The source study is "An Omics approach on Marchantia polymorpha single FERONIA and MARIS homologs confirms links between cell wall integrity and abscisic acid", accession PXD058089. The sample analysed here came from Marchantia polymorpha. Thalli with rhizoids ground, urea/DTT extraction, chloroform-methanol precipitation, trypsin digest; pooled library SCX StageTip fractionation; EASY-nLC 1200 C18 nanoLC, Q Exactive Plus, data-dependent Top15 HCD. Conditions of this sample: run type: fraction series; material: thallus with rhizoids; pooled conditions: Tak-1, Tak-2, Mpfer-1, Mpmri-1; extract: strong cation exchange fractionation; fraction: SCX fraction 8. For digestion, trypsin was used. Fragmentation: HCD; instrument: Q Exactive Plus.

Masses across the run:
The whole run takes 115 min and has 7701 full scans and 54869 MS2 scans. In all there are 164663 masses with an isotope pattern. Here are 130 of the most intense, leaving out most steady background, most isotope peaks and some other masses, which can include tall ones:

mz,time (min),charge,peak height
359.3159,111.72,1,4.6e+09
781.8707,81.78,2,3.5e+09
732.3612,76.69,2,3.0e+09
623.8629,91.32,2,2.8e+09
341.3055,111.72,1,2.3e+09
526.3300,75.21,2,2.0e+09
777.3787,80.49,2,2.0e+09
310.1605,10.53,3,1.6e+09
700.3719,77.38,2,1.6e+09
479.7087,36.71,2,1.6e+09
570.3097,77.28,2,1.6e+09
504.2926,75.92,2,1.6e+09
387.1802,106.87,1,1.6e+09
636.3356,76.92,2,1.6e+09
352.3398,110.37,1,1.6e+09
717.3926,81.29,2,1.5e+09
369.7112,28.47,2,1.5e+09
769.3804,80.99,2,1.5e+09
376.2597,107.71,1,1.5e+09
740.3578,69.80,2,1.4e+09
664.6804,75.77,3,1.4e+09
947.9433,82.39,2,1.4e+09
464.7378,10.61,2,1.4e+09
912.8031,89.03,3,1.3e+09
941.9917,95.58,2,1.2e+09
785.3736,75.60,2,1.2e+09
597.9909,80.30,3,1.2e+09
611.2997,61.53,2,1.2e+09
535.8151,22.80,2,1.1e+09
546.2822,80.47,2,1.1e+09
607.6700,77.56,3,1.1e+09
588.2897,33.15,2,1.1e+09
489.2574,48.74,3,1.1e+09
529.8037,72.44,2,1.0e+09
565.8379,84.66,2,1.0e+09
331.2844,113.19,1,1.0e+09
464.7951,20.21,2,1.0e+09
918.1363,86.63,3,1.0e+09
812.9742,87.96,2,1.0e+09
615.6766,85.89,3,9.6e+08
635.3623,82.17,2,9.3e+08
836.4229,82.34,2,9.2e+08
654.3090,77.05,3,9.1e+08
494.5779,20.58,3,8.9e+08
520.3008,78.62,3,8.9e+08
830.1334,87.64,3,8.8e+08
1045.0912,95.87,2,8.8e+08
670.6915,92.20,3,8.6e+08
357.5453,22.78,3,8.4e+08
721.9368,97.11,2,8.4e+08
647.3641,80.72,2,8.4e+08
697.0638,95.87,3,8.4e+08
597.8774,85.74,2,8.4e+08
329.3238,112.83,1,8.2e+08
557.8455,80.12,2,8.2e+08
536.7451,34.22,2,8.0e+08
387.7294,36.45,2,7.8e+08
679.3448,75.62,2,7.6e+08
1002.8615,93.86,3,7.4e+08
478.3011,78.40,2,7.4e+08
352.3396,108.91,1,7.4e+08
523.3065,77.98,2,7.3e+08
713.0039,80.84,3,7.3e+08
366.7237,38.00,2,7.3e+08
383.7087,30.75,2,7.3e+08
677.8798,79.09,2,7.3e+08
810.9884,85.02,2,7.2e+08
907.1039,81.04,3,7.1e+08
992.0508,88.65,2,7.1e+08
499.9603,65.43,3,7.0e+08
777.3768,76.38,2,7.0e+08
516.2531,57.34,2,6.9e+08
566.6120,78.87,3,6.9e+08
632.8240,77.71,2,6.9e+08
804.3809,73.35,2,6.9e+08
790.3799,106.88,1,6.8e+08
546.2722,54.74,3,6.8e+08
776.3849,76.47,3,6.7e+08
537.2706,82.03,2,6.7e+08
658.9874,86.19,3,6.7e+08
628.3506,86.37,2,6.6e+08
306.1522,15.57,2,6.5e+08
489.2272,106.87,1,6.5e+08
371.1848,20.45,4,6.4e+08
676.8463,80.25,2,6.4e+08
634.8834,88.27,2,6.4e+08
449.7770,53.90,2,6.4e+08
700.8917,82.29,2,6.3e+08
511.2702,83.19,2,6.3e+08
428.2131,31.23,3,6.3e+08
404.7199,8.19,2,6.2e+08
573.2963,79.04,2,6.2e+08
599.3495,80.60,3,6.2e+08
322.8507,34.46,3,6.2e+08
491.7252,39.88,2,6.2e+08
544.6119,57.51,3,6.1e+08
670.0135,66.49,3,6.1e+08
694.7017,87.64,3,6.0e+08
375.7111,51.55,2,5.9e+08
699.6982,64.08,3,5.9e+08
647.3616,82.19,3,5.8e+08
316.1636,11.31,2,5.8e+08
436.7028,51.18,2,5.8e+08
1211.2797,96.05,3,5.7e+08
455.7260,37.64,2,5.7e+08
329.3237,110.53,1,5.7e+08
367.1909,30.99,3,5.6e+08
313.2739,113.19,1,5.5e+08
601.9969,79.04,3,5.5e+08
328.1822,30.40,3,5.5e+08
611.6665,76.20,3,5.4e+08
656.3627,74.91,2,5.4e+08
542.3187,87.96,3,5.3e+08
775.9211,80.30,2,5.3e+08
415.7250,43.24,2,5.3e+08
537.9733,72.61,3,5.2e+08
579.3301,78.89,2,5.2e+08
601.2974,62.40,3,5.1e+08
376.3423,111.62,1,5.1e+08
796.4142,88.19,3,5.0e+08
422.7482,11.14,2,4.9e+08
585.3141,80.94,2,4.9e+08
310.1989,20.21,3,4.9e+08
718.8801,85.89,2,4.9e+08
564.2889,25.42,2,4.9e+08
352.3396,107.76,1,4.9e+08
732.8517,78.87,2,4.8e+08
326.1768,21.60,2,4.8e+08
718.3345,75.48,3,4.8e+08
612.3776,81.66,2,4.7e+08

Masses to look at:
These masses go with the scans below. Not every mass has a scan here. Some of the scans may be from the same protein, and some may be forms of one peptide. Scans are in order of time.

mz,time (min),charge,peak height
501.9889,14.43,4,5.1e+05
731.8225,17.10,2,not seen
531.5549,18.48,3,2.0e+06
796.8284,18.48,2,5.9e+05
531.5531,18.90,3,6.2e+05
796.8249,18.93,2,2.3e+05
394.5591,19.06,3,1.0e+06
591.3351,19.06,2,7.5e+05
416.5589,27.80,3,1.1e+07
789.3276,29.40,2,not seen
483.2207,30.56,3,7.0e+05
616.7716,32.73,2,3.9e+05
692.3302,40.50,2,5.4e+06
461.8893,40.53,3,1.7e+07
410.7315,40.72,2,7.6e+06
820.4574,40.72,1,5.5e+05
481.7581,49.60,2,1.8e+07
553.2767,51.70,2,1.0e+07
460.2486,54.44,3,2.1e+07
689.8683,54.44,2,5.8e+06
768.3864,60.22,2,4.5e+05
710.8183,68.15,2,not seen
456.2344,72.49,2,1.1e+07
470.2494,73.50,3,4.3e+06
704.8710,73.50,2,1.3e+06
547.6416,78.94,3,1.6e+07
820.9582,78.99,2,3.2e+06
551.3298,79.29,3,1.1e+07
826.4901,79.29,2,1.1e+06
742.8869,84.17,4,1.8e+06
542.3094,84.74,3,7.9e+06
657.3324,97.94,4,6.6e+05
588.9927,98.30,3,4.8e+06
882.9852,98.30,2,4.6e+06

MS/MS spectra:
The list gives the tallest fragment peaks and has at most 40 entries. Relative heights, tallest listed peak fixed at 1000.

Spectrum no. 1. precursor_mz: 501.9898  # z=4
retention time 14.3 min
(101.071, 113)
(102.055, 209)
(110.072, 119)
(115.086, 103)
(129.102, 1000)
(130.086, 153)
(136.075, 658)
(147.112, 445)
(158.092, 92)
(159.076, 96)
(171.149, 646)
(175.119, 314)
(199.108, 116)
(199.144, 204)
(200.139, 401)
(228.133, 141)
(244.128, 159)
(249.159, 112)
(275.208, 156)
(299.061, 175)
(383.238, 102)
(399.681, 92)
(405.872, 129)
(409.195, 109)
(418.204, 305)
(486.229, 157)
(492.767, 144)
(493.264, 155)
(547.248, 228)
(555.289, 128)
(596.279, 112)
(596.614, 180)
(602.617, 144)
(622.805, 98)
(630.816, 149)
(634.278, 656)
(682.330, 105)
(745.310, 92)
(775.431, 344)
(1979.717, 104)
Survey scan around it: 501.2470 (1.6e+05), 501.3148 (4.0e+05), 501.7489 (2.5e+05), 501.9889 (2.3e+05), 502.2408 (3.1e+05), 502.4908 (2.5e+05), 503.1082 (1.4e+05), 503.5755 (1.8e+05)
Labelled peaks:
ion	m/z
y1 +R	175.119
y3 +QD	418.204
y4 +E	547.248
y5 +S	634.278
b2 +TP	199.108
b5 +NKN	555.289
y1-NH3	158.092
y6-NH3	745.310
immonium Q	101.071
immonium E	102.055
immonium Y	136.075
Top hit: TPNKNPGKENYQSEQDR
Probability correct: 0.90
Other possibilities: none close
From: Succinate dehydrogenase [ubiquinone] iron-sulfur subunit, mitochondrial (AXG93_2278s1690, A0A176WFR5)

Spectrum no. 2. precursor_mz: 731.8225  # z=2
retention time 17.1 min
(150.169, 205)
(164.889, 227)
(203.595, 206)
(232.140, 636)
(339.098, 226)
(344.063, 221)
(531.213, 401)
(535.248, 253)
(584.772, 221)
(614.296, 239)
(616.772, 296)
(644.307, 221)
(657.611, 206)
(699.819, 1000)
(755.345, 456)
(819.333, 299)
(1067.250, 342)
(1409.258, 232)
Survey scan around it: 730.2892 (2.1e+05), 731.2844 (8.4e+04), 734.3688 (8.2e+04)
Labelled peaks:
ion	m/z
y2 +GR	232.140
y5 +TSD	535.248
y7 +HM(ox)	819.333
y10(2+) +YHI	616.772
b4	531.213
b5 +I	644.307
y7-CH4SO	755.345
y10-CH4SO(2+)	584.772
p-CH4SO(2+)	699.819
Top hit: TEYHIHM(ox)TSDGR
Probability correct: 0.90
Other possibilities: none close
From: Aspartate aminotransferase (AXG93_3384s1440, A0A176WEN9)

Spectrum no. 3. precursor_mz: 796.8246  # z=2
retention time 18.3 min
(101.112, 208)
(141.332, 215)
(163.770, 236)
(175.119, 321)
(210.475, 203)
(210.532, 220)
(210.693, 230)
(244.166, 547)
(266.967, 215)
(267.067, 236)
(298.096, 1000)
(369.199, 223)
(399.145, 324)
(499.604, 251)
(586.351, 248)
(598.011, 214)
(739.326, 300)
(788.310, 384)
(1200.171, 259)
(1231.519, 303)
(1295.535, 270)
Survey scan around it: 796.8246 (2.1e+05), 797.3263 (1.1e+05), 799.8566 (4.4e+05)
Labelled peaks:
ion	m/z
y2 +PK	244.166
y11	1295.535
b2 +C(cam)H	298.096
b3 +T	399.145
p-NH3(2+)	788.310
Top hit: C(cam)HTIM(ox)NC(cam)ANAC(cam)PK
Probability correct: 0.90
Other possibilities: none close
From: Succinate dehydrogenase [ubiquinone] iron-sulfur subunit, mitochondrial (AXG93_2278s1690, A0A176WFR5)

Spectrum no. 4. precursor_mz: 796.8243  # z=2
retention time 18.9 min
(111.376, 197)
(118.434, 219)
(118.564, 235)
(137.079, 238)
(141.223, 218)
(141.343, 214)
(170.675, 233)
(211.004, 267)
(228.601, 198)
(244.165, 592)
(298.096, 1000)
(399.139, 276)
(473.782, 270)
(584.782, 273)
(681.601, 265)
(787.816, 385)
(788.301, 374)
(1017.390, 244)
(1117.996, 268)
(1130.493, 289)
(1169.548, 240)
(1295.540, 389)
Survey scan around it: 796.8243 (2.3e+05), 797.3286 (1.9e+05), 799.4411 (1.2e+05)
The same precursor as scan 3. Shared peaks include scan 3's b2, b3, y2 and y11.
Labelled peaks:
ion	m/z
y2 +PK	244.165
y11	1295.540
b2 +C(cam)H	298.096
b3 +T	399.139
p-H2O(2+)	787.816
p-NH3(2+)	788.301
Top hit: C(cam)HTIM(ox)NC(cam)ANAC(cam)PK
Probability correct: 0.90
Other possibilities: none close
From: Succinate dehydrogenase [ubiquinone] iron-sulfur subunit, mitochondrial (AXG93_2278s1690, A0A176WFR5)

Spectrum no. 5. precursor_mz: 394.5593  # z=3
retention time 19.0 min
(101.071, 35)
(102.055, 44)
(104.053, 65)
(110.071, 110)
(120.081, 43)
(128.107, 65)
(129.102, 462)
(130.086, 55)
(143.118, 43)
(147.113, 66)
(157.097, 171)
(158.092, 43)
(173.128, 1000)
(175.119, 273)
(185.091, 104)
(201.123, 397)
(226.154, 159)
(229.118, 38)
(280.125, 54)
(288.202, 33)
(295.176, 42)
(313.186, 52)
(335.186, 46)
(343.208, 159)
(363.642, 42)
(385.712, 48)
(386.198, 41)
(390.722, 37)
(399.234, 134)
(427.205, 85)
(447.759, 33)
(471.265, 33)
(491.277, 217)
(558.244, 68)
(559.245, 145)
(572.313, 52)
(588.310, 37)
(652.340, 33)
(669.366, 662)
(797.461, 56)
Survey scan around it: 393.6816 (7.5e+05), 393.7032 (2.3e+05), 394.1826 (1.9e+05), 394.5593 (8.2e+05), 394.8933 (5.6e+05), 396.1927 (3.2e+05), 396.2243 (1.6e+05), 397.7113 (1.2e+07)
Labelled peaks:
ion	m/z
y1 +R	175.119
y3 +PA	343.208
y4 +Q	471.265
y5 +T	572.313
y6 +P	669.366
y6(2+)	335.186
y7 +K	797.461
y7(2+)	399.234
y8(2+) +P	447.759
y9(2+) +S	491.277
b2 +SI	201.123
y1-NH3	158.092
y6-NH3	652.340
y7-NH3(2+)	390.722
a2	173.128
SP-CO internal	157.097
SP internal	185.091
PK internal	226.154
SPK-H2O internal	295.176
SPK internal	313.186
immonium Q	101.071
Top hit: SISPKPTQPAR
Probability correct: 0.99
Other possibilities: none close
From: phosphoglycerate mutase (2,3-diphosphoglycerate-dependent) (AXG93_2964s1110, A0A176VIU5)

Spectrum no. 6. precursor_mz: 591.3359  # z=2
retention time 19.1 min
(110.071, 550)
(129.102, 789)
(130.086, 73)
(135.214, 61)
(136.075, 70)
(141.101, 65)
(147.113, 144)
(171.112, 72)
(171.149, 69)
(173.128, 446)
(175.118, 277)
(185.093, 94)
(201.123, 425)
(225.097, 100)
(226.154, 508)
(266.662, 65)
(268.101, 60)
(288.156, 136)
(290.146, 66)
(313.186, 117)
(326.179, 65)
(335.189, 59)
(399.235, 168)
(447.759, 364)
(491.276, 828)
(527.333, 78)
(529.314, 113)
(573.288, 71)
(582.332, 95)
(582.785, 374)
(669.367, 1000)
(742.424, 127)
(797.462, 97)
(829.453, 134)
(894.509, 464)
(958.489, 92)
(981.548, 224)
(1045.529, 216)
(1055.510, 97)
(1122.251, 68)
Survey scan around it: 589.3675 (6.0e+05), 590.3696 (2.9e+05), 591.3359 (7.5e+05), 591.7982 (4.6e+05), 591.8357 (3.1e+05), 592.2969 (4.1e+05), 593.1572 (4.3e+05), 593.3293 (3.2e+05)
The same neutral mass as scan 5, in a different charge state and at about the same time. Recurring here: that scan's b2, y1, y6, y6(2+), y7, y7(2+), y8(2+) and y9(2+).
Labelled peaks:
ion	m/z
y1 +R	175.118
y6	669.367
y6(2+)	335.189
y7 +K	797.462
y7(2+)	399.235
y8 +P	894.509
y8(2+)	447.759
y9 +S	981.548
y9(2+)	491.276
b2 +SI	201.123
b3 +S	288.156
y3-NH3	326.179
a2	173.128
p-H2O(2+)	582.332
SP internal	185.093
PK internal	226.154
SPK internal	313.186
Top hit: SISPKPTQPAR
Probability correct: 0.99
Other possibilities: none close
From: phosphoglycerate mutase (2,3-diphosphoglycerate-dependent) (AXG93_2964s1110, A0A176VIU5)
Looks chimeric with: HSESPGNSVIR [z=2] - b2 225.097, y7 742.424, y8 829.453, y9 958.489, y10 1045.529

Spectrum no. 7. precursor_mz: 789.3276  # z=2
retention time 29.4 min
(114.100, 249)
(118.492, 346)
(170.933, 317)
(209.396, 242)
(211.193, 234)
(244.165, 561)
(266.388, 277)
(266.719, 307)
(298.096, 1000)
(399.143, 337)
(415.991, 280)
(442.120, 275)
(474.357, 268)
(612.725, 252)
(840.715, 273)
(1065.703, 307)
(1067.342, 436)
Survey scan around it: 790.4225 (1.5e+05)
Labelled peaks:
ion	m/z
y2 +PK	244.165
b2 +C(cam)H	298.096
b3 +T	399.143
Top hit: C(cam)HTIMNC(cam)ANAC(cam)PK via the M+1 peak
Probability correct: 0.65
Other possibilities: none close
From: Succinate dehydrogenase [ubiquinone] iron-sulfur subunit, mitochondrial (AXG93_2278s1690, A0A176WFR5), if the peptide is right

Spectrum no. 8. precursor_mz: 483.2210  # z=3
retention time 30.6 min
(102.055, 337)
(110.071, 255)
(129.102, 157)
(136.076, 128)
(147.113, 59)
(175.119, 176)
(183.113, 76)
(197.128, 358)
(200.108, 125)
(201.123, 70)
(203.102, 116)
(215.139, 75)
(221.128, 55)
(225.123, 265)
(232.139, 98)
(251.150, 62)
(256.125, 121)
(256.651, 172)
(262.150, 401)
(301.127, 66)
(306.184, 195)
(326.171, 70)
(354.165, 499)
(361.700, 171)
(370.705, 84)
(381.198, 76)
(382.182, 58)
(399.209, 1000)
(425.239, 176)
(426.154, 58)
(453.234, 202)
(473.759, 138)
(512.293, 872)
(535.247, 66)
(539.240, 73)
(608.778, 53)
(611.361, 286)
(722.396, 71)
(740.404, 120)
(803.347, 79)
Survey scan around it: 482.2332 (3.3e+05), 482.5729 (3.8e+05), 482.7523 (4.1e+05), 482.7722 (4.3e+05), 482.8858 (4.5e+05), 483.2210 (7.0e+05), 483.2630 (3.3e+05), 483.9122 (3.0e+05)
Labelled peaks:
ion	m/z
y1 +R	175.119
y2 +G	232.139
y5 +TSD	535.247
y7 +HM	803.347
y10(2+) +YHI	608.778
b6-H2O(2+)	382.182
a2	203.102
immonium E	102.055
immonium H	110.071
immonium Y	136.076
Top hit: TEYHIHMTSDGR via the M+1 peak
Probability correct: 0.80
Other possibilities: none close
From: Aspartate aminotransferase (AXG93_3384s1440, A0A176WEN9), if the peptide is right

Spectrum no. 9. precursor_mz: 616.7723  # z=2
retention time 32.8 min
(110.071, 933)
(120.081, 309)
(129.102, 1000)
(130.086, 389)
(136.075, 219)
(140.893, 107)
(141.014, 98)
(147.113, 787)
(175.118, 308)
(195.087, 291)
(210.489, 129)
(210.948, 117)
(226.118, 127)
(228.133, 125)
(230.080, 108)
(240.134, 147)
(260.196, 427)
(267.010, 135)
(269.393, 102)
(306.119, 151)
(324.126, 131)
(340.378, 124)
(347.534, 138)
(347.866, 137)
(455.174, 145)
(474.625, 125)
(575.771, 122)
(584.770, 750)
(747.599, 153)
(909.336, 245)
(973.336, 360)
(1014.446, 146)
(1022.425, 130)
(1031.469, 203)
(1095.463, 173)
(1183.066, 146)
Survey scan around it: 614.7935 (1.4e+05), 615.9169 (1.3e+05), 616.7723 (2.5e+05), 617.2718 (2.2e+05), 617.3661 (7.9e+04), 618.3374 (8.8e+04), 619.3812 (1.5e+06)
Labelled peaks:
ion	m/z
y1 +K	147.113
y2 +L	260.196
y9	1095.463
b2 +HG	195.087
b3 +E	324.126
b8	973.336
y1-H2O	129.102
y1-NH3	130.086
y9-CH4SO	1031.469
b3-H2O	306.119
b8-CH4SO	909.336
b9-CH4SO	1022.425
p-CH4SO(2+)	584.770
immonium H	110.071
Top hit: HGESM(ox)WNDLK
Probability correct: 0.85
Other possibilities: none close
From: phosphoglycerate mutase (2,3-diphosphoglycerate-dependent) (AXG93_2964s1110, A0A176VIU5)

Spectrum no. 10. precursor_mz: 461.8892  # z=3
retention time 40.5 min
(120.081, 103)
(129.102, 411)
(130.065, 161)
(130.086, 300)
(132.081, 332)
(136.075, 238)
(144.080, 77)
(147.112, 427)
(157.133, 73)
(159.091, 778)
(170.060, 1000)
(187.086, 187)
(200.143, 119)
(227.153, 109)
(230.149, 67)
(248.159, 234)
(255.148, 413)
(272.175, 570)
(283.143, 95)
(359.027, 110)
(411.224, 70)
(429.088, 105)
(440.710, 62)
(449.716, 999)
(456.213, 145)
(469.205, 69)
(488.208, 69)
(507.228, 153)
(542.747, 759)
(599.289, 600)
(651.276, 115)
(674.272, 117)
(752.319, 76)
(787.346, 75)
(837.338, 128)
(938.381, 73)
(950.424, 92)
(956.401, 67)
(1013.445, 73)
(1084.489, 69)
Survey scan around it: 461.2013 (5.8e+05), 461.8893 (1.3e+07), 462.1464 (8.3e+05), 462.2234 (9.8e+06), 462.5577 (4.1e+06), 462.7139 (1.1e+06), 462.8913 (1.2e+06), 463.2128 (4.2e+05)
Labelled peaks:
ion	m/z
y1 +K	147.112
y2 +T	248.159
y3 +Y	411.224
y7(2+)	449.716
y8 +D	1013.445
y8(2+)	507.228
y9 +A	1084.489
y9(2+)	542.747
y10(2+) +I	599.289
y1-H2O	129.102
y1-NH3	130.086
y2-H2O	230.149
y7-H2O(2+)	440.710
b8-NH3	956.401
a2	272.175
p-NH3(3+)	456.213
SRDE internal	488.208
immonium Y	136.075
immonium W	159.091
Top hit: WIADSRDEYTK
Probability correct: 0.99
Other possibilities: none close
From: Succinate dehydrogenase [ubiquinone] iron-sulfur subunit, mitochondrial (AXG93_2278s1690, A0A176WFR5)

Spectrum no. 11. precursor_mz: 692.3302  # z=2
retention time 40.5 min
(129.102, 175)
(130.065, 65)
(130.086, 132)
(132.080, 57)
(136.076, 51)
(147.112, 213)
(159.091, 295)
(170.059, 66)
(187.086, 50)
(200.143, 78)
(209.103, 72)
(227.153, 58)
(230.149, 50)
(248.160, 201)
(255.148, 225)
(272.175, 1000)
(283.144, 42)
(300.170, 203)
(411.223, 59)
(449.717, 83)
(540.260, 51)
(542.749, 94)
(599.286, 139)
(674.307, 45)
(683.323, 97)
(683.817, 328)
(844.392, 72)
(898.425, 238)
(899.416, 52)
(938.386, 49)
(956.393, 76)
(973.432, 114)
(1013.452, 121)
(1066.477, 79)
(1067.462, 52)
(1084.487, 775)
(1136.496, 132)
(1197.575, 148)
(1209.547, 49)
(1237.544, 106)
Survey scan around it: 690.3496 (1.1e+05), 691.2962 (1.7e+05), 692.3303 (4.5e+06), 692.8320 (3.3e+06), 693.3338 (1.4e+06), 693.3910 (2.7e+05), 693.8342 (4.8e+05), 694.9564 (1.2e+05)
Same neutral mass as scan 10, in a different charge state and at about the same time. Recurring here: that scan's y1, y2, y3, y7(2+), y8, y9, y9(2+) and y10(2+).
Labelled peaks:
ion	m/z
y1 +K	147.112
y2 +T	248.160
y3 +Y	411.223
y4 +E	540.260
y7 +SRD	898.425
y7(2+)	449.717
y8 +D	1013.452
y9 +A	1084.487
y9(2+)	542.749
y10 +I	1197.575
y10(2+)	599.286
b2 +WI	300.170
b7	844.392
b8 +E	973.432
b9 +Y	1136.496
b10 +T	1237.544
y1-H2O	129.102
y1-NH3	130.086
y2-H2O	230.149
y9-H2O	1066.477
y9-NH3	1067.462
a2	272.175
a10	1209.547
p-H2O(2+)	683.323
p-NH3(2+)	683.817
immonium Y	136.076
immonium W	159.091
Top hit: WIADSRDEYTK
Probability correct: 0.99
Other possibilities: none close
From: Succinate dehydrogenase [ubiquinone] iron-sulfur subunit, mitochondrial (AXG93_2278s1690, A0A176WFR5)

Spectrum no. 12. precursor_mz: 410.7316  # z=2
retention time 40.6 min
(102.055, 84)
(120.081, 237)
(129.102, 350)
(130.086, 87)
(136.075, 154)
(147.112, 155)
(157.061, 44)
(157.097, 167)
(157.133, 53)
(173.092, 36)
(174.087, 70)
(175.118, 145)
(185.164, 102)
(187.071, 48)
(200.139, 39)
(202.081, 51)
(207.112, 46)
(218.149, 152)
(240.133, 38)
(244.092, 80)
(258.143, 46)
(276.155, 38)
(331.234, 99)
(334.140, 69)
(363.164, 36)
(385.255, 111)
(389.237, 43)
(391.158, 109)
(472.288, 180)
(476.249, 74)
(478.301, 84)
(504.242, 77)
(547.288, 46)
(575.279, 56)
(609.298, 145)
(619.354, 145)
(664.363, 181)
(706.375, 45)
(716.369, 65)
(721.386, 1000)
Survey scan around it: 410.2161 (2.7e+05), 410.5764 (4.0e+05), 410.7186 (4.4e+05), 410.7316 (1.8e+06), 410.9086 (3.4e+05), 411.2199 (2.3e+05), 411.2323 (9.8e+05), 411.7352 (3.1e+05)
Labelled peaks:
ion	m/z
y1 +K	147.112
y2 +A	218.149
y3 +L	331.234
y4 +F	478.301
y6 +GE	664.363
y7 +G	721.386
b2 +VG	157.097
y1-NH3	130.086
y2-H2O	200.139
a2	129.102
GE internal	187.071
GGE internal	244.092
GEF internal	334.140
GGEF internal	391.158
immonium E	102.055
immonium F	120.081
Top hit: VGGEFLAK
Probability correct: 0.99
Other possibilities: none close
From: Aspartate aminotransferase (AXG93_3384s1440, A0A176WEN9)

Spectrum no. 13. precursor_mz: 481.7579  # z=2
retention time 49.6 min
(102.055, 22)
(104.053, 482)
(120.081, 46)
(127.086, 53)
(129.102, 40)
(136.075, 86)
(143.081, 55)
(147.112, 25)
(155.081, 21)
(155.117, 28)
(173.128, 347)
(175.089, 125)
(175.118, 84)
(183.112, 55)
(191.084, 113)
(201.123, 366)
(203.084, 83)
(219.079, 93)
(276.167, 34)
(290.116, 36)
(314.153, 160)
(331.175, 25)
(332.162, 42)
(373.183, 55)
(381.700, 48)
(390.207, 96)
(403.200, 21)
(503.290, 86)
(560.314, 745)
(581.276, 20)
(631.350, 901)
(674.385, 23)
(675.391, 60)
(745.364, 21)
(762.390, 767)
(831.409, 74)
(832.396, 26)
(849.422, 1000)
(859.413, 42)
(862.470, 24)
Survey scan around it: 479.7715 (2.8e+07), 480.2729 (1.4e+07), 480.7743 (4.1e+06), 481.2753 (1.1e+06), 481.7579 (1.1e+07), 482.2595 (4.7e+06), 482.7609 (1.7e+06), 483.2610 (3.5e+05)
Labelled peaks:
ion	m/z
y1 +R	175.118
y2 +T	276.167
y3 +N	390.207
y4 +L	503.290
y5 +G	560.314
y6 +A	631.350
y7 +M	762.390
y7(2+)	381.700
y8 +S	849.422
b2 +IS	201.123
b3 +M	332.162
b4 +A	403.200
y3-NH3	373.183
y7-NH3	745.364
y8-H2O	831.409
y8-NH3	832.396
b2-H2O	183.112
b3-H2O	314.153
a2	173.128
MA-CO internal	175.089
SM-CO internal	191.084
MA internal	203.084
SM internal	219.079
SMA internal	290.116
immonium M	104.053
Top hit: ISMAGLNTR
Probability correct: 0.99
Other possibilities: none close
From: Aspartate aminotransferase (AXG93_3384s1440, A0A176WEN9)

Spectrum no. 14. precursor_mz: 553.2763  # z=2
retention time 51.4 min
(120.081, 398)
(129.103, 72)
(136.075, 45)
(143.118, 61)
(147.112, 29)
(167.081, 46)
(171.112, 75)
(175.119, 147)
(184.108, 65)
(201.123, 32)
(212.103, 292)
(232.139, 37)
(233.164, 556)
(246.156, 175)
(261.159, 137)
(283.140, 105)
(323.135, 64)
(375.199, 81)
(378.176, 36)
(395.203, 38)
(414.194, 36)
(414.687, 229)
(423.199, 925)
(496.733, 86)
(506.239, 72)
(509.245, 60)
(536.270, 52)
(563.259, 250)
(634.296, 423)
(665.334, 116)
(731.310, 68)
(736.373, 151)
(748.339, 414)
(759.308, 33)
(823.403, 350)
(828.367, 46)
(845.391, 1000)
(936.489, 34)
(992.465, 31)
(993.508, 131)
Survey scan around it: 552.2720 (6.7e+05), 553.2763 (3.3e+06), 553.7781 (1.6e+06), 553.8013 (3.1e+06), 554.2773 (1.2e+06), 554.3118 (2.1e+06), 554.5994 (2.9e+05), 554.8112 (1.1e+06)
Labelled peaks:
ion	m/z
y1 +R	175.119
y2 +A	246.156
y3 +E	375.199
y4 +M	506.239
y5 +G	563.259
y6 +A	634.296
y7 +N	748.339
y8 +P	845.391
y8(2+)	423.199
y9 +F	992.465
y9(2+)	496.733
b2 +IF	261.159
y7-NH3	731.310
y8-NH3	828.367
y8-H2O(2+)	414.194
y8-NH3(2+)	414.687
a2	233.164
PN-CO internal	184.108
PN internal	212.103
PNA internal	283.140
immonium F	120.081
Top hit: IFPNAGMEAR
Probability correct: 0.99
Other possibilities: none close
From: Aspartate aminotransferase (AXG93_3384s1440, A0A176WEN9)

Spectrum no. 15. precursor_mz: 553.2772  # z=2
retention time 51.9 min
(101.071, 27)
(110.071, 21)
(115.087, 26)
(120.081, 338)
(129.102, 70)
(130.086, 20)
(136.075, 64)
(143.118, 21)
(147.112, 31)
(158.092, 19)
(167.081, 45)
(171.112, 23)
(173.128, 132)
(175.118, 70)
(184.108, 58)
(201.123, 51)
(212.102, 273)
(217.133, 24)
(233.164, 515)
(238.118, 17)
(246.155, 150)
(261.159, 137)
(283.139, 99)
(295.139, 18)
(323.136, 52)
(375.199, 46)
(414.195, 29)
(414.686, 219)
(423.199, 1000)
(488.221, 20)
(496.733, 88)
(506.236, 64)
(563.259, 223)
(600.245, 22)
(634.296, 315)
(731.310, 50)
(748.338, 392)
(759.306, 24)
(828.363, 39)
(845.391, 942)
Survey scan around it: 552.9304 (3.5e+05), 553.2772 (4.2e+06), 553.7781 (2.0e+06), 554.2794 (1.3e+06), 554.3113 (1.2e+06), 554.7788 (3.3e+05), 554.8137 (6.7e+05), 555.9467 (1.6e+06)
The same precursor as scan 14. Shared peaks include that scan's y3, y4, y5, y6, y7, y8, y8(2+) and y9(2+).
Labelled peaks:
ion	m/z
y1 +R	175.118
y2 +A	246.155
y3 +E	375.199
y4 +M	506.236
y5 +G	563.259
y6 +A	634.296
y7 +N	748.338
y8 +P	845.391
y8(2+)	423.199
y9(2+) +F	496.733
b2 +IF	261.159
y1-NH3	158.092
y7-NH3	731.310
y8-NH3	828.363
y8-H2O(2+)	414.195
y8-NH3(2+)	414.686
a2	233.164
PN-CO internal	184.108
PN internal	212.102
PNA internal	283.139
PNAGME internal	600.245
immonium F	120.081
Top hit: IFPNAGMEAR
Probability correct: 0.99
Other possibilities: none close
From: Aspartate aminotransferase (AXG93_3384s1440, A0A176WEN9)

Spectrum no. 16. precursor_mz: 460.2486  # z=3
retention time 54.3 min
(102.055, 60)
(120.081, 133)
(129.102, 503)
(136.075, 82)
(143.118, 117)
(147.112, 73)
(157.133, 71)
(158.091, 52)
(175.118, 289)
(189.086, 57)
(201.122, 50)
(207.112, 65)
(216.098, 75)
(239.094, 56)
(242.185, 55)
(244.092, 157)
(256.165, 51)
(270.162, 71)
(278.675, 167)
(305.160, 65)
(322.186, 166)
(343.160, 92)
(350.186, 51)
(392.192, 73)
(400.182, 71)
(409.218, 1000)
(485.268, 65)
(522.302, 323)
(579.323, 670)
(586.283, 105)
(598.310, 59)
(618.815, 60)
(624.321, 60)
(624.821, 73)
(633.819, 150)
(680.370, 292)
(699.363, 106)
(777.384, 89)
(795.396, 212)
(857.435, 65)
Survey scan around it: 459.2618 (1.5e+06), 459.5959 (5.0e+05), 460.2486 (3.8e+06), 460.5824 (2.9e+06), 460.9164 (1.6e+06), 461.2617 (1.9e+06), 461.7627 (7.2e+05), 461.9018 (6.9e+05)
Labelled peaks:
ion	m/z
y1 +R	175.118
y2 +F	322.186
y3 +S	409.218
y4 +L	522.302
y5 +G	579.323
y6 +T	680.370
y7 +D	795.396
b2 +IK	242.185
b4 +NE	485.268
b6 +VD	699.363
b6(2+)	350.186
b8 +TG	857.435
y1-NH3	158.091
y2-NH3	305.160
y3-NH3	392.192
y7-H2O	777.384
y11-H2O(2+)	624.321
LS internal	201.122
NE-CO internal	216.098
NE internal	244.092
NEV internal	343.160
immonium E	102.055
immonium F	120.081
y11-H2O(2+) M+1	624.821
Top hit: IKNEVDTGLSFR
Probability correct: 0.98
Other possibilities: none close
From: Succinate dehydrogenase [ubiquinone] iron-sulfur subunit, mitochondrial (AXG93_2278s1690, A0A176WFR5)

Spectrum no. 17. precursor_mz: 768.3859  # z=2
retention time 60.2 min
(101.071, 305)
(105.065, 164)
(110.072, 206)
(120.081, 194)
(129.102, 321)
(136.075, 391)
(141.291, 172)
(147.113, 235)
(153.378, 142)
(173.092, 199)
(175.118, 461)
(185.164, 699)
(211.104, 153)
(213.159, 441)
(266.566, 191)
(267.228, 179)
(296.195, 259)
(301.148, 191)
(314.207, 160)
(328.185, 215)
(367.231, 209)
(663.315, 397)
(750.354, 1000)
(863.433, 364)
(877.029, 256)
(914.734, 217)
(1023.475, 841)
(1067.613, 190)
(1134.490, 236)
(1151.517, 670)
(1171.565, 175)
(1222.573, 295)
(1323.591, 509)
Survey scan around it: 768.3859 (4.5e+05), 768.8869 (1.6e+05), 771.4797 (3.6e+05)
Labelled peaks:
ion	m/z
y1 +R	175.118
y6	663.315
y7 +S	750.354
y8 +L	863.433
y9 +C(cam)	1023.475
y10 +Q	1151.517
y11 +A	1222.573
y12 +T	1323.591
b2 +IV	213.159
b3 +T	314.207
y10-NH3	1134.490
b3-H2O	296.195
b4-H2O	367.231
a2	185.164
TA internal	173.092
TAQ internal	301.148
immonium Q	101.071
Top hit: IVTAQC(cam)LSGTGC(cam)LR
Probability correct: 0.99
Other possibilities: none close
From: Aspartate aminotransferase (AXG93_3384s1440, A0A176WEN9)

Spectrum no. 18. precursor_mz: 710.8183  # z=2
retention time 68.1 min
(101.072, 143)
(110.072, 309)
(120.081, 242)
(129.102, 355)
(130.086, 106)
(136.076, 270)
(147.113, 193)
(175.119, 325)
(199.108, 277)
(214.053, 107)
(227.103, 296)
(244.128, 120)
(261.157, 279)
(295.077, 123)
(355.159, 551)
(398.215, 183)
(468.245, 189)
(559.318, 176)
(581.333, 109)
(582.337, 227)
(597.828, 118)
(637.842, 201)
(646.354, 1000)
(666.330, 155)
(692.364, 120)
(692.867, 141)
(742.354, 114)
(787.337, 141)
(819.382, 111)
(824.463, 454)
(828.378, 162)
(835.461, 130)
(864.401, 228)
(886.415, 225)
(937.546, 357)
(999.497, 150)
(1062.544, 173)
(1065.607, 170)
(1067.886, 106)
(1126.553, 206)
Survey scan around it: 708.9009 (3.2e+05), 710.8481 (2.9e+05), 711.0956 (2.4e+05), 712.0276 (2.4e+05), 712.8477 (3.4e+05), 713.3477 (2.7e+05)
Labelled peaks: none
Top hit: none found

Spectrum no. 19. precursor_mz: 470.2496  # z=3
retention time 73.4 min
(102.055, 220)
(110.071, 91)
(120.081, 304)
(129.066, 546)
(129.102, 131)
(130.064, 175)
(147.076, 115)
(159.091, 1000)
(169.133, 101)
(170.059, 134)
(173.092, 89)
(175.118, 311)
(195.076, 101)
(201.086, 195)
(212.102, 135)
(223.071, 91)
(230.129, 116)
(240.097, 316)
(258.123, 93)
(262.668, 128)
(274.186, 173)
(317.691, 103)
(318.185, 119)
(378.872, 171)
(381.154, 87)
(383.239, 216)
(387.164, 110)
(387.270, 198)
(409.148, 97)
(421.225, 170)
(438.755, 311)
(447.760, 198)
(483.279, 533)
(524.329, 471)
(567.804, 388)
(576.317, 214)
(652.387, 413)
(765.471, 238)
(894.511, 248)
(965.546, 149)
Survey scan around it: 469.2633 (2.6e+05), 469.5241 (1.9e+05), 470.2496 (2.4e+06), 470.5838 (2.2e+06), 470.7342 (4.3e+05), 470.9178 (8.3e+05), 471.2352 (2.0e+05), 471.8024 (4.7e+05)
Labelled peaks:
ion	m/z
y1 +R	175.118
y2 +V	274.186
y3 +L	387.270
y4 +H	524.329
y4(2+)	262.668
y5 +Q	652.387
y6 +I	765.471
y6(2+)	383.239
y7 +E	894.511
y7(2+)	447.760
y8 +A	965.546
y8(2+)	483.279
y9(2+) +W	576.317
y5-NH3(2+)	318.185
y7-H2O(2+)	438.755
y9-NH3(2+)	567.804
b2-H2O	240.097
a1	102.055
AE-CO internal	173.092
AE internal	201.086
WA-CO internal	230.129
WA internal	258.123
WAE internal	387.164
immonium H	110.071
immonium W	159.091
Top hit: EQWAEIQHLVR
Probability correct: 0.99
Other possibilities: none close
From: Aspartate aminotransferase (AXG93_3384s1440, A0A176WEN9)

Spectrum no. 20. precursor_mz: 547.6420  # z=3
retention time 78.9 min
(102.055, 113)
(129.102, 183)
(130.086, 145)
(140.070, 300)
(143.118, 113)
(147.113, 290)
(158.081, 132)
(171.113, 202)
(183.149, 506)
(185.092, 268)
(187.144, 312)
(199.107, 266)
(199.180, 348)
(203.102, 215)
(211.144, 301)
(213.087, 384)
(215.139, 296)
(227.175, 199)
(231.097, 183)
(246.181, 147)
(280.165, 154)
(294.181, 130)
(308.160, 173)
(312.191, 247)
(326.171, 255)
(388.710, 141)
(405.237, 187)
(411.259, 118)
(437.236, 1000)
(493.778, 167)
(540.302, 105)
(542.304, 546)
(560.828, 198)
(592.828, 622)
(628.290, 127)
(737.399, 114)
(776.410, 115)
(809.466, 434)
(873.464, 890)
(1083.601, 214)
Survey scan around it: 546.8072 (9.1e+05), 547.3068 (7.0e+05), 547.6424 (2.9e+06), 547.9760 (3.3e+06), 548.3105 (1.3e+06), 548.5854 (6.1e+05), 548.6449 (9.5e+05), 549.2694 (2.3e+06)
Labelled peaks:
ion	m/z
y1 +K	147.113
y2 +V	246.181
y6	776.410
y6(2+)	388.710
y7 +P	873.464
y7(2+)	437.236
y8(2+) +L	493.778
y9 +P	1083.601
y9(2+)	542.304
y10(2+) +T	592.828
b2 +ET	231.097
y1-H2O	129.102
y1-NH3	130.086
y7-CH4SO	809.466
y7-CH4SO(2+)	405.237
y10-CH4SO(2+)	560.828
b2-H2O	213.087
b3-H2O	326.171
b5-H2O	540.302
a1	102.055
a2	203.102
TP-CO internal	171.113
PL-CO internal	183.149
TL-CO internal	187.144
TP internal	199.107
LI-CO internal	199.180
PL internal	211.144
TL internal	215.139
LI internal	227.175
ITP-H2O internal	294.181
ITP internal	312.191
PHM(ox)FV internal	628.290
Top hit: ETLITPLPHM(ox)FVVK
Probability correct: 0.99
Other possibilities: none close
From: Succinate dehydrogenase [ubiquinone] iron-sulfur subunit, mitochondrial (AXG93_2278s1690, A0A176WFR5)

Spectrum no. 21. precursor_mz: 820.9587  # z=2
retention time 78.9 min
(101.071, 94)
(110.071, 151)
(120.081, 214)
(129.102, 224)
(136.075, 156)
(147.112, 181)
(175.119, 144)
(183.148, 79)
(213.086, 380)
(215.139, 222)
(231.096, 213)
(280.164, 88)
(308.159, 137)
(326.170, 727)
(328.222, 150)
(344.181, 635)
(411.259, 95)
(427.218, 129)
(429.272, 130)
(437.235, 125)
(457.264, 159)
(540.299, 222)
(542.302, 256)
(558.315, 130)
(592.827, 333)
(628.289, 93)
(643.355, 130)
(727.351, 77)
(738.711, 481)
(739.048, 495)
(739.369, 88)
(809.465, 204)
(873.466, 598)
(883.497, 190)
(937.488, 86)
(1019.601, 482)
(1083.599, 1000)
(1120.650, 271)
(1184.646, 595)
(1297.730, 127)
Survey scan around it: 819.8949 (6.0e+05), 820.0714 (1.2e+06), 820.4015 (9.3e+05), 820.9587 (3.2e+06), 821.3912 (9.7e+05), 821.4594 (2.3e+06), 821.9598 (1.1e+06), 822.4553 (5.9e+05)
Same neutral mass as scan 20, at another charge and at about the same time. Shared peaks include scan 20's b2, y1, y7, y7(2+), y9, y9(2+) and y10(2+).
Labelled peaks:
ion	m/z
y1 +K	147.112
y7	873.466
y7(2+)	437.235
y9 +PL	1083.599
y9(2+)	542.302
y10 +T	1184.646
y10(2+)	592.827
y11 +I	1297.730
b2 +ET	231.096
b3 +L	344.181
b4 +I	457.264
b5 +T	558.315
y1-H2O	129.102
y3-NH3	328.222
y7-CH4SO	809.465
y9-CH4SO	1019.601
y10-CH4SO	1120.650
b2-H2O	213.086
b3-H2O	326.170
b5-H2O	540.299
a4	429.272
TL internal	215.139
PHM(ox)FV internal	628.289
immonium H	110.071
immonium F	120.081
Top hit: ETLITPLPHM(ox)FVVK
Probability correct: 0.90
Other possibilities: none close
From: Succinate dehydrogenase [ubiquinone] iron-sulfur subunit, mitochondrial (AXG93_2278s1690, A0A176WFR5)

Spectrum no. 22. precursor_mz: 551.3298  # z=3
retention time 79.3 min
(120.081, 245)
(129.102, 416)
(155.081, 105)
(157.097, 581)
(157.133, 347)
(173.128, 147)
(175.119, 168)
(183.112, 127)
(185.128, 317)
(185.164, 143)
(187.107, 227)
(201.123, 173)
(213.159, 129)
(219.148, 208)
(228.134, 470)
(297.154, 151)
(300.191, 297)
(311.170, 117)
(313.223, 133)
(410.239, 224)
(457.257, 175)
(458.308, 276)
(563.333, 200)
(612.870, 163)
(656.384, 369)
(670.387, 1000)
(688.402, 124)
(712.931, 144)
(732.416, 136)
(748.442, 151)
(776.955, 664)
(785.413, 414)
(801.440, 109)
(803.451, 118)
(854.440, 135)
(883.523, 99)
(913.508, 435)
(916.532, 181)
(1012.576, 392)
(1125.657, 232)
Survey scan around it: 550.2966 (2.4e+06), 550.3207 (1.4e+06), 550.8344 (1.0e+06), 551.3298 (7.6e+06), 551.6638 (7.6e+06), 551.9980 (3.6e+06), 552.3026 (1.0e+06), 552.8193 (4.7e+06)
Labelled peaks:
ion	m/z
y1 +R	175.119
y4 +VAL	458.308
y6 +PD	670.387
y7 +D	785.413
y8 +K	913.508
y8(2+)	457.257
y9 +V	1012.576
y10 +I	1125.657
y10(2+)	563.333
y11(2+) +V	612.870
y12(2+) +S	656.384
y13(2+) +L	712.931
y14(2+) +A	748.442
y15(2+) +G	776.955
b2 +VG	157.097
b3 +A	228.134
b5-H2O	410.239
a2	129.102
AL-CO internal	157.133
LS-CO internal	173.128
LS-H2O internal	183.112
AL internal	185.128
VI-CO internal	185.164
SV internal	187.107
LS internal	201.123
VI internal	213.159
LSV internal	300.191
Top hit: VGALSVIVKDPDVALR
Probability correct: 0.99
Other possibilities: none close
From: Aspartate aminotransferase (AXG93_3384s1440, A0A176WEN9)

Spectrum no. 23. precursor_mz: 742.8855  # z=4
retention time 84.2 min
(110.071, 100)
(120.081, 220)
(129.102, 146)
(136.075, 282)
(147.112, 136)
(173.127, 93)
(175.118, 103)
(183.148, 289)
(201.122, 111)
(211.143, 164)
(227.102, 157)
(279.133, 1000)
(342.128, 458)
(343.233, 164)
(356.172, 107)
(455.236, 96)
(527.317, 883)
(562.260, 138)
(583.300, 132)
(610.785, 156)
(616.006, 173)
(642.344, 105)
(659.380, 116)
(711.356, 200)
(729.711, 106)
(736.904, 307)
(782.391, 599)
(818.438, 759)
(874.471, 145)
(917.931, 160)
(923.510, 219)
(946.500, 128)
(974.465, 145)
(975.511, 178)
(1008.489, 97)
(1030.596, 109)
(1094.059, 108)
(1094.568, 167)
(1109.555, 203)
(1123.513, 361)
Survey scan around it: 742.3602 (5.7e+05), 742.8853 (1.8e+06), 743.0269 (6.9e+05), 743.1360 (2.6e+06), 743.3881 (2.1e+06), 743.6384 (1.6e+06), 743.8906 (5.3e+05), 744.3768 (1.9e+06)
Labelled peaks:
ion	m/z
y1 +K	147.112
y3 +PV	343.233
y5 +PS	527.317
y6 +D	642.344
y9 +FLK	1030.596
y14(2+)	736.904
y15(2+) +Y	818.438
y17(2+) +PI	923.510
y17(3+)	616.006
y20(2+) +PED	1094.059
y20(3+)	729.711
b3 +FAH	356.172
b4 +V	455.236
b5 +Q	583.300
b6 +Q	711.356
b7 +A	782.391
b9 +PE	1008.489
b10 +D	1123.513
b10(2+)	562.260
b11(2+) +P	610.785
y1-H2O	129.102
VT-CO internal	173.127
PI-CO internal	183.148
VT internal	201.122
PI internal	211.143
PE internal	227.102
PED internal	342.128
immonium H	110.071
immonium F	120.081
immonium Y	136.075
y20(2+) M+1	1094.568
Top hit: FAHVQQAPEDPIYGVTNAFLKDPSPVK
Probability correct: 0.99
Other possibilities: none close
From: Aspartate aminotransferase (AXG93_3384s1440, A0A176WEN9)

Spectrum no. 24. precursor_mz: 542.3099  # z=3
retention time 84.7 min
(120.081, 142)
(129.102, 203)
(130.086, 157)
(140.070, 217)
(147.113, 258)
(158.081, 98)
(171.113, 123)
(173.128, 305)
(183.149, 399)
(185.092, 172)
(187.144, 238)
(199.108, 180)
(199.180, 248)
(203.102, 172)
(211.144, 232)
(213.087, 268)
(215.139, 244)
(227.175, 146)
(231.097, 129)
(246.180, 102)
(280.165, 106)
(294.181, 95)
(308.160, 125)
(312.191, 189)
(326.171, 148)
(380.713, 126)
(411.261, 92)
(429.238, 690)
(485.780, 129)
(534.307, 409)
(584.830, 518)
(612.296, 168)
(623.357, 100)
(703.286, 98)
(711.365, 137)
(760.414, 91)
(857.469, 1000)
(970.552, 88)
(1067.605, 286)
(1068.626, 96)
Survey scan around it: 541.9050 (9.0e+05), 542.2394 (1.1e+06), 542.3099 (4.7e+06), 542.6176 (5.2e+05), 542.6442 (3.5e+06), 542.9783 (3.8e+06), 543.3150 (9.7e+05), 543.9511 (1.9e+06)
Relative to scan 21, this peptide measures about 15.99 Da lighter. Recurring here: that scan's b2 and y1. Moved by the same mass, divided by the ion's charge: scan 21's y7 to 857.469, y7(2+) to 429.238, y9 to 1067.605, y9(2+) to 534.307, y10(2+) to 584.830.
Labelled peaks:
ion	m/z
y1 +K	147.113
y2 +V	246.180
y3(2+) +V	173.128
y5 +MF	623.357
y6 +H	760.414
y6(2+)	380.713
y7 +P	857.469
y7(2+)	429.238
y8 +L	970.552
y8(2+)	485.780
y9 +P	1067.605
y9(2+)	534.307
y10(2+) +T	584.830
b2 +ET	231.097
y1-H2O	129.102
y1-NH3	130.086
b2-H2O	213.087
b3-H2O	326.171
a2	203.102
TP-CO internal	171.113
PL-CO internal	183.149
TL-CO internal	187.144
TP internal	199.108
LI-CO internal	199.180
PL internal	211.144
TL internal	215.139
LI internal	227.175
ITP-H2O internal	294.181
ITP internal	312.191
PHMFV internal	612.296
PHMFVV internal	711.365
immonium F	120.081
Top hit: ETLITPLPHMFVVK
Probability correct: 0.99
Other possibilities: none close
From: Succinate dehydrogenase [ubiquinone] iron-sulfur subunit, mitochondrial (AXG93_2278s1690, A0A176WFR5)

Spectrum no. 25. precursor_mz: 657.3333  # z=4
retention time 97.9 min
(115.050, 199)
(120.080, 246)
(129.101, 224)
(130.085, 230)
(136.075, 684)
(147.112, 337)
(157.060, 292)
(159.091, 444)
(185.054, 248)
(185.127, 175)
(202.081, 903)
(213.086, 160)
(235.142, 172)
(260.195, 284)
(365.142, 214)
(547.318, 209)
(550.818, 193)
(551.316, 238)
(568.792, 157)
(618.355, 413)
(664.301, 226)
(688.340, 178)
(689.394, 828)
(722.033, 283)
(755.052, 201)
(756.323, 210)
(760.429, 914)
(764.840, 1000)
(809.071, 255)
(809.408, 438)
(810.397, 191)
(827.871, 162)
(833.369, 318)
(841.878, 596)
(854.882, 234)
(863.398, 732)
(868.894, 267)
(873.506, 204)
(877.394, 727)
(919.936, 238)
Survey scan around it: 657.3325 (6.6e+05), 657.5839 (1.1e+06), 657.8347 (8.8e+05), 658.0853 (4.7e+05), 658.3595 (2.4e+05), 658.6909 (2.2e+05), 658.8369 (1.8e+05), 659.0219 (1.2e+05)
Labelled peaks: none
Top hit: no reliable match

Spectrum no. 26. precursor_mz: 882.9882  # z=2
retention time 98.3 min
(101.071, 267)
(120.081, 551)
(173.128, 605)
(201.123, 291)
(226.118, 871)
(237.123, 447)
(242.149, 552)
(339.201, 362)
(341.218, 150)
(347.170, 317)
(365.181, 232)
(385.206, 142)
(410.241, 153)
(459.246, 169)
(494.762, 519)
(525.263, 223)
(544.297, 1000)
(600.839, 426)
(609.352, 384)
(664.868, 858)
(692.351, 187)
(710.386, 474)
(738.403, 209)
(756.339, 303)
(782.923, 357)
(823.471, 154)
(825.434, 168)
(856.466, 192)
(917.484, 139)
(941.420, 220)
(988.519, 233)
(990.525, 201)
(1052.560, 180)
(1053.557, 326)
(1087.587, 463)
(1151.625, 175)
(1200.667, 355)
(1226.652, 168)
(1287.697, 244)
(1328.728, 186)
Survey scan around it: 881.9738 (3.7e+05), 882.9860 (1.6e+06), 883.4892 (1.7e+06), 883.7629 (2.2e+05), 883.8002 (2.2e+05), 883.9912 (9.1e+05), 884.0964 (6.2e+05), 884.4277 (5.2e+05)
Labelled peaks:
ion	m/z
y2 +FA	237.123
y3 +Q	365.181
y8	856.466
y12	1226.652
y15(2+) +PQL	782.923
b2 +TV	201.123
b13	1287.697
y3-H2O	347.170
a2	173.128
AAV internal	242.149
PQL internal	339.201
VLQ internal	341.218
PQLA internal	410.241
PQLAD internal	525.263
immonium Q	101.071
immonium F	120.081
Top hit: TVPQLADAIHAAVLQFA
Probability correct: 0.90
Other possibilities: none close
From: Aspartate aminotransferase (AXG93_3384s1440, A0A176WEN9)

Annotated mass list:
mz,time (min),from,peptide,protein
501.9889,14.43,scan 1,TPNKNPGKENYQSEQDR,"Succinate dehydrogenase [ubiquinone] iron-sulfur subunit, mitochondrial (A0A176WFR5)"
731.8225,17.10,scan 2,TEYHIHM(ox)TSDGR,Aspartate aminotransferase (A0A176WEN9)
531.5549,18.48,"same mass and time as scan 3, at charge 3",C(cam)HTIM(ox)NC(cam)ANAC(cam)PK,"Succinate dehydrogenase [ubiquinone] iron-sulfur subunit, mitochondrial (A0A176WFR5)"
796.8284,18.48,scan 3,C(cam)HTIM(ox)NC(cam)ANAC(cam)PK,"Succinate dehydrogenase [ubiquinone] iron-sulfur subunit, mitochondrial (A0A176WFR5)"
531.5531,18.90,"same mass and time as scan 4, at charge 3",C(cam)HTIM(ox)NC(cam)ANAC(cam)PK,"Succinate dehydrogenase [ubiquinone] iron-sulfur subunit, mitochondrial (A0A176WFR5)"
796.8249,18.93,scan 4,C(cam)HTIM(ox)NC(cam)ANAC(cam)PK,"Succinate dehydrogenase [ubiquinone] iron-sulfur subunit, mitochondrial (A0A176WFR5)"
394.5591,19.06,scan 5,SISPKPTQPAR,"phosphoglycerate mutase (2,3-diphosphoglycerate-dependent) (A0A176VIU5)"
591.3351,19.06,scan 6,SISPKPTQPAR,"phosphoglycerate mutase (2,3-diphosphoglycerate-dependent) (A0A176VIU5)"
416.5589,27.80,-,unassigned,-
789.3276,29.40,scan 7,C(cam)HTIMNC(cam)ANAC(cam)PK via the M+1 peak (uncertain),"Succinate dehydrogenase [ubiquinone] iron-sulfur subunit, mitochondrial (A0A176WFR5), if the peptide is right"
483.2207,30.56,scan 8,TEYHIHMTSDGR via the M+1 peak (uncertain),"Aspartate aminotransferase (A0A176WEN9), if the peptide is right"
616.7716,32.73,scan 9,HGESM(ox)WNDLK,"phosphoglycerate mutase (2,3-diphosphoglycerate-dependent) (A0A176VIU5)"
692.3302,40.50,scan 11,WIADSRDEYTK,"Succinate dehydrogenase [ubiquinone] iron-sulfur subunit, mitochondrial (A0A176WFR5)"
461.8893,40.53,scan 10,WIADSRDEYTK,"Succinate dehydrogenase [ubiquinone] iron-sulfur subunit, mitochondrial (A0A176WFR5)"
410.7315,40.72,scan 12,VGGEFLAK,Aspartate aminotransferase (A0A176WEN9)
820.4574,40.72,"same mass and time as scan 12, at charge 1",VGGEFLAK,Aspartate aminotransferase (A0A176WEN9)
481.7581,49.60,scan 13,ISMAGLNTR,Aspartate aminotransferase (A0A176WEN9)
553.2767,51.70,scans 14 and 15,IFPNAGMEAR,Aspartate aminotransferase (A0A176WEN9)
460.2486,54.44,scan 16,IKNEVDTGLSFR,"Succinate dehydrogenase [ubiquinone] iron-sulfur subunit, mitochondrial (A0A176WFR5)"
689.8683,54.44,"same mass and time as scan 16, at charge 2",IKNEVDTGLSFR,"Succinate dehydrogenase [ubiquinone] iron-sulfur subunit, mitochondrial (A0A176WFR5)"
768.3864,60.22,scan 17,IVTAQC(cam)LSGTGC(cam)LR,Aspartate aminotransferase (A0A176WEN9)
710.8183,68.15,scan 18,unassigned,-
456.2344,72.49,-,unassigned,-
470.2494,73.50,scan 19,EQWAEIQHLVR,Aspartate aminotransferase (A0A176WEN9)
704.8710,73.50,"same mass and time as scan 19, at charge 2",EQWAEIQHLVR,Aspartate aminotransferase (A0A176WEN9)
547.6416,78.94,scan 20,ETLITPLPHM(ox)FVVK,"Succinate dehydrogenase [ubiquinone] iron-sulfur subunit, mitochondrial (A0A176WFR5)"
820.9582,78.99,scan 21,ETLITPLPHM(ox)FVVK,"Succinate dehydrogenase [ubiquinone] iron-sulfur subunit, mitochondrial (A0A176WFR5)"
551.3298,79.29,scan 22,VGALSVIVKDPDVALR,Aspartate aminotransferase (A0A176WEN9)
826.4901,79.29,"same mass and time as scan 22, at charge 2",VGALSVIVKDPDVALR,Aspartate aminotransferase (A0A176WEN9)
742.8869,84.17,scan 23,FAHVQQAPEDPIYGVTNAFLKDPSPVK,Aspartate aminotransferase (A0A176WEN9)
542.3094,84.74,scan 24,ETLITPLPHMFVVK,"Succinate dehydrogenase [ubiquinone] iron-sulfur subunit, mitochondrial (A0A176WFR5)"
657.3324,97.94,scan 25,unassigned,-
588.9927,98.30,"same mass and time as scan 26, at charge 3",TVPQLADAIHAAVLQFA,Aspartate aminotransferase (A0A176WEN9)
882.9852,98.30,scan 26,TVPQLADAIHAAVLQFA,Aspartate aminotransferase (A0A176WEN9)

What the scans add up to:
- Scans 1, 3, 4, 10, 11, 16, 20, 21 and 24: 5 peptides of Succinate dehydrogenase [ubiquinone] iron-sulfur subunit, mitochondrial (AXG93_2278s1690, A0A176WFR5). These scans cover residues 102-113, 147-160, 184-200, 241-251 and 266-278 of its 296 residues. Scan 7 may belong here too.
- Scans 2, 12, 13, 14, 15, 17, 19, 22, 23 and 26: 9 peptides of Aspartate aminotransferase (AXG93_3384s1440, A0A176WEN9). These scans cover residues 93-119, 187-208, 229-238, 285-295, 350-365 and 458-495 of its 495 residues. Scan 8 may belong here too.
- Scans 5, 6 and 9: 2 peptides of phosphoglycerate mutase (2,3-diphosphoglycerate-dependent) (AXG93_2964s1110, A0A176VIU5). These scans cover residues 83-93 and 107-116 of its 367 residues.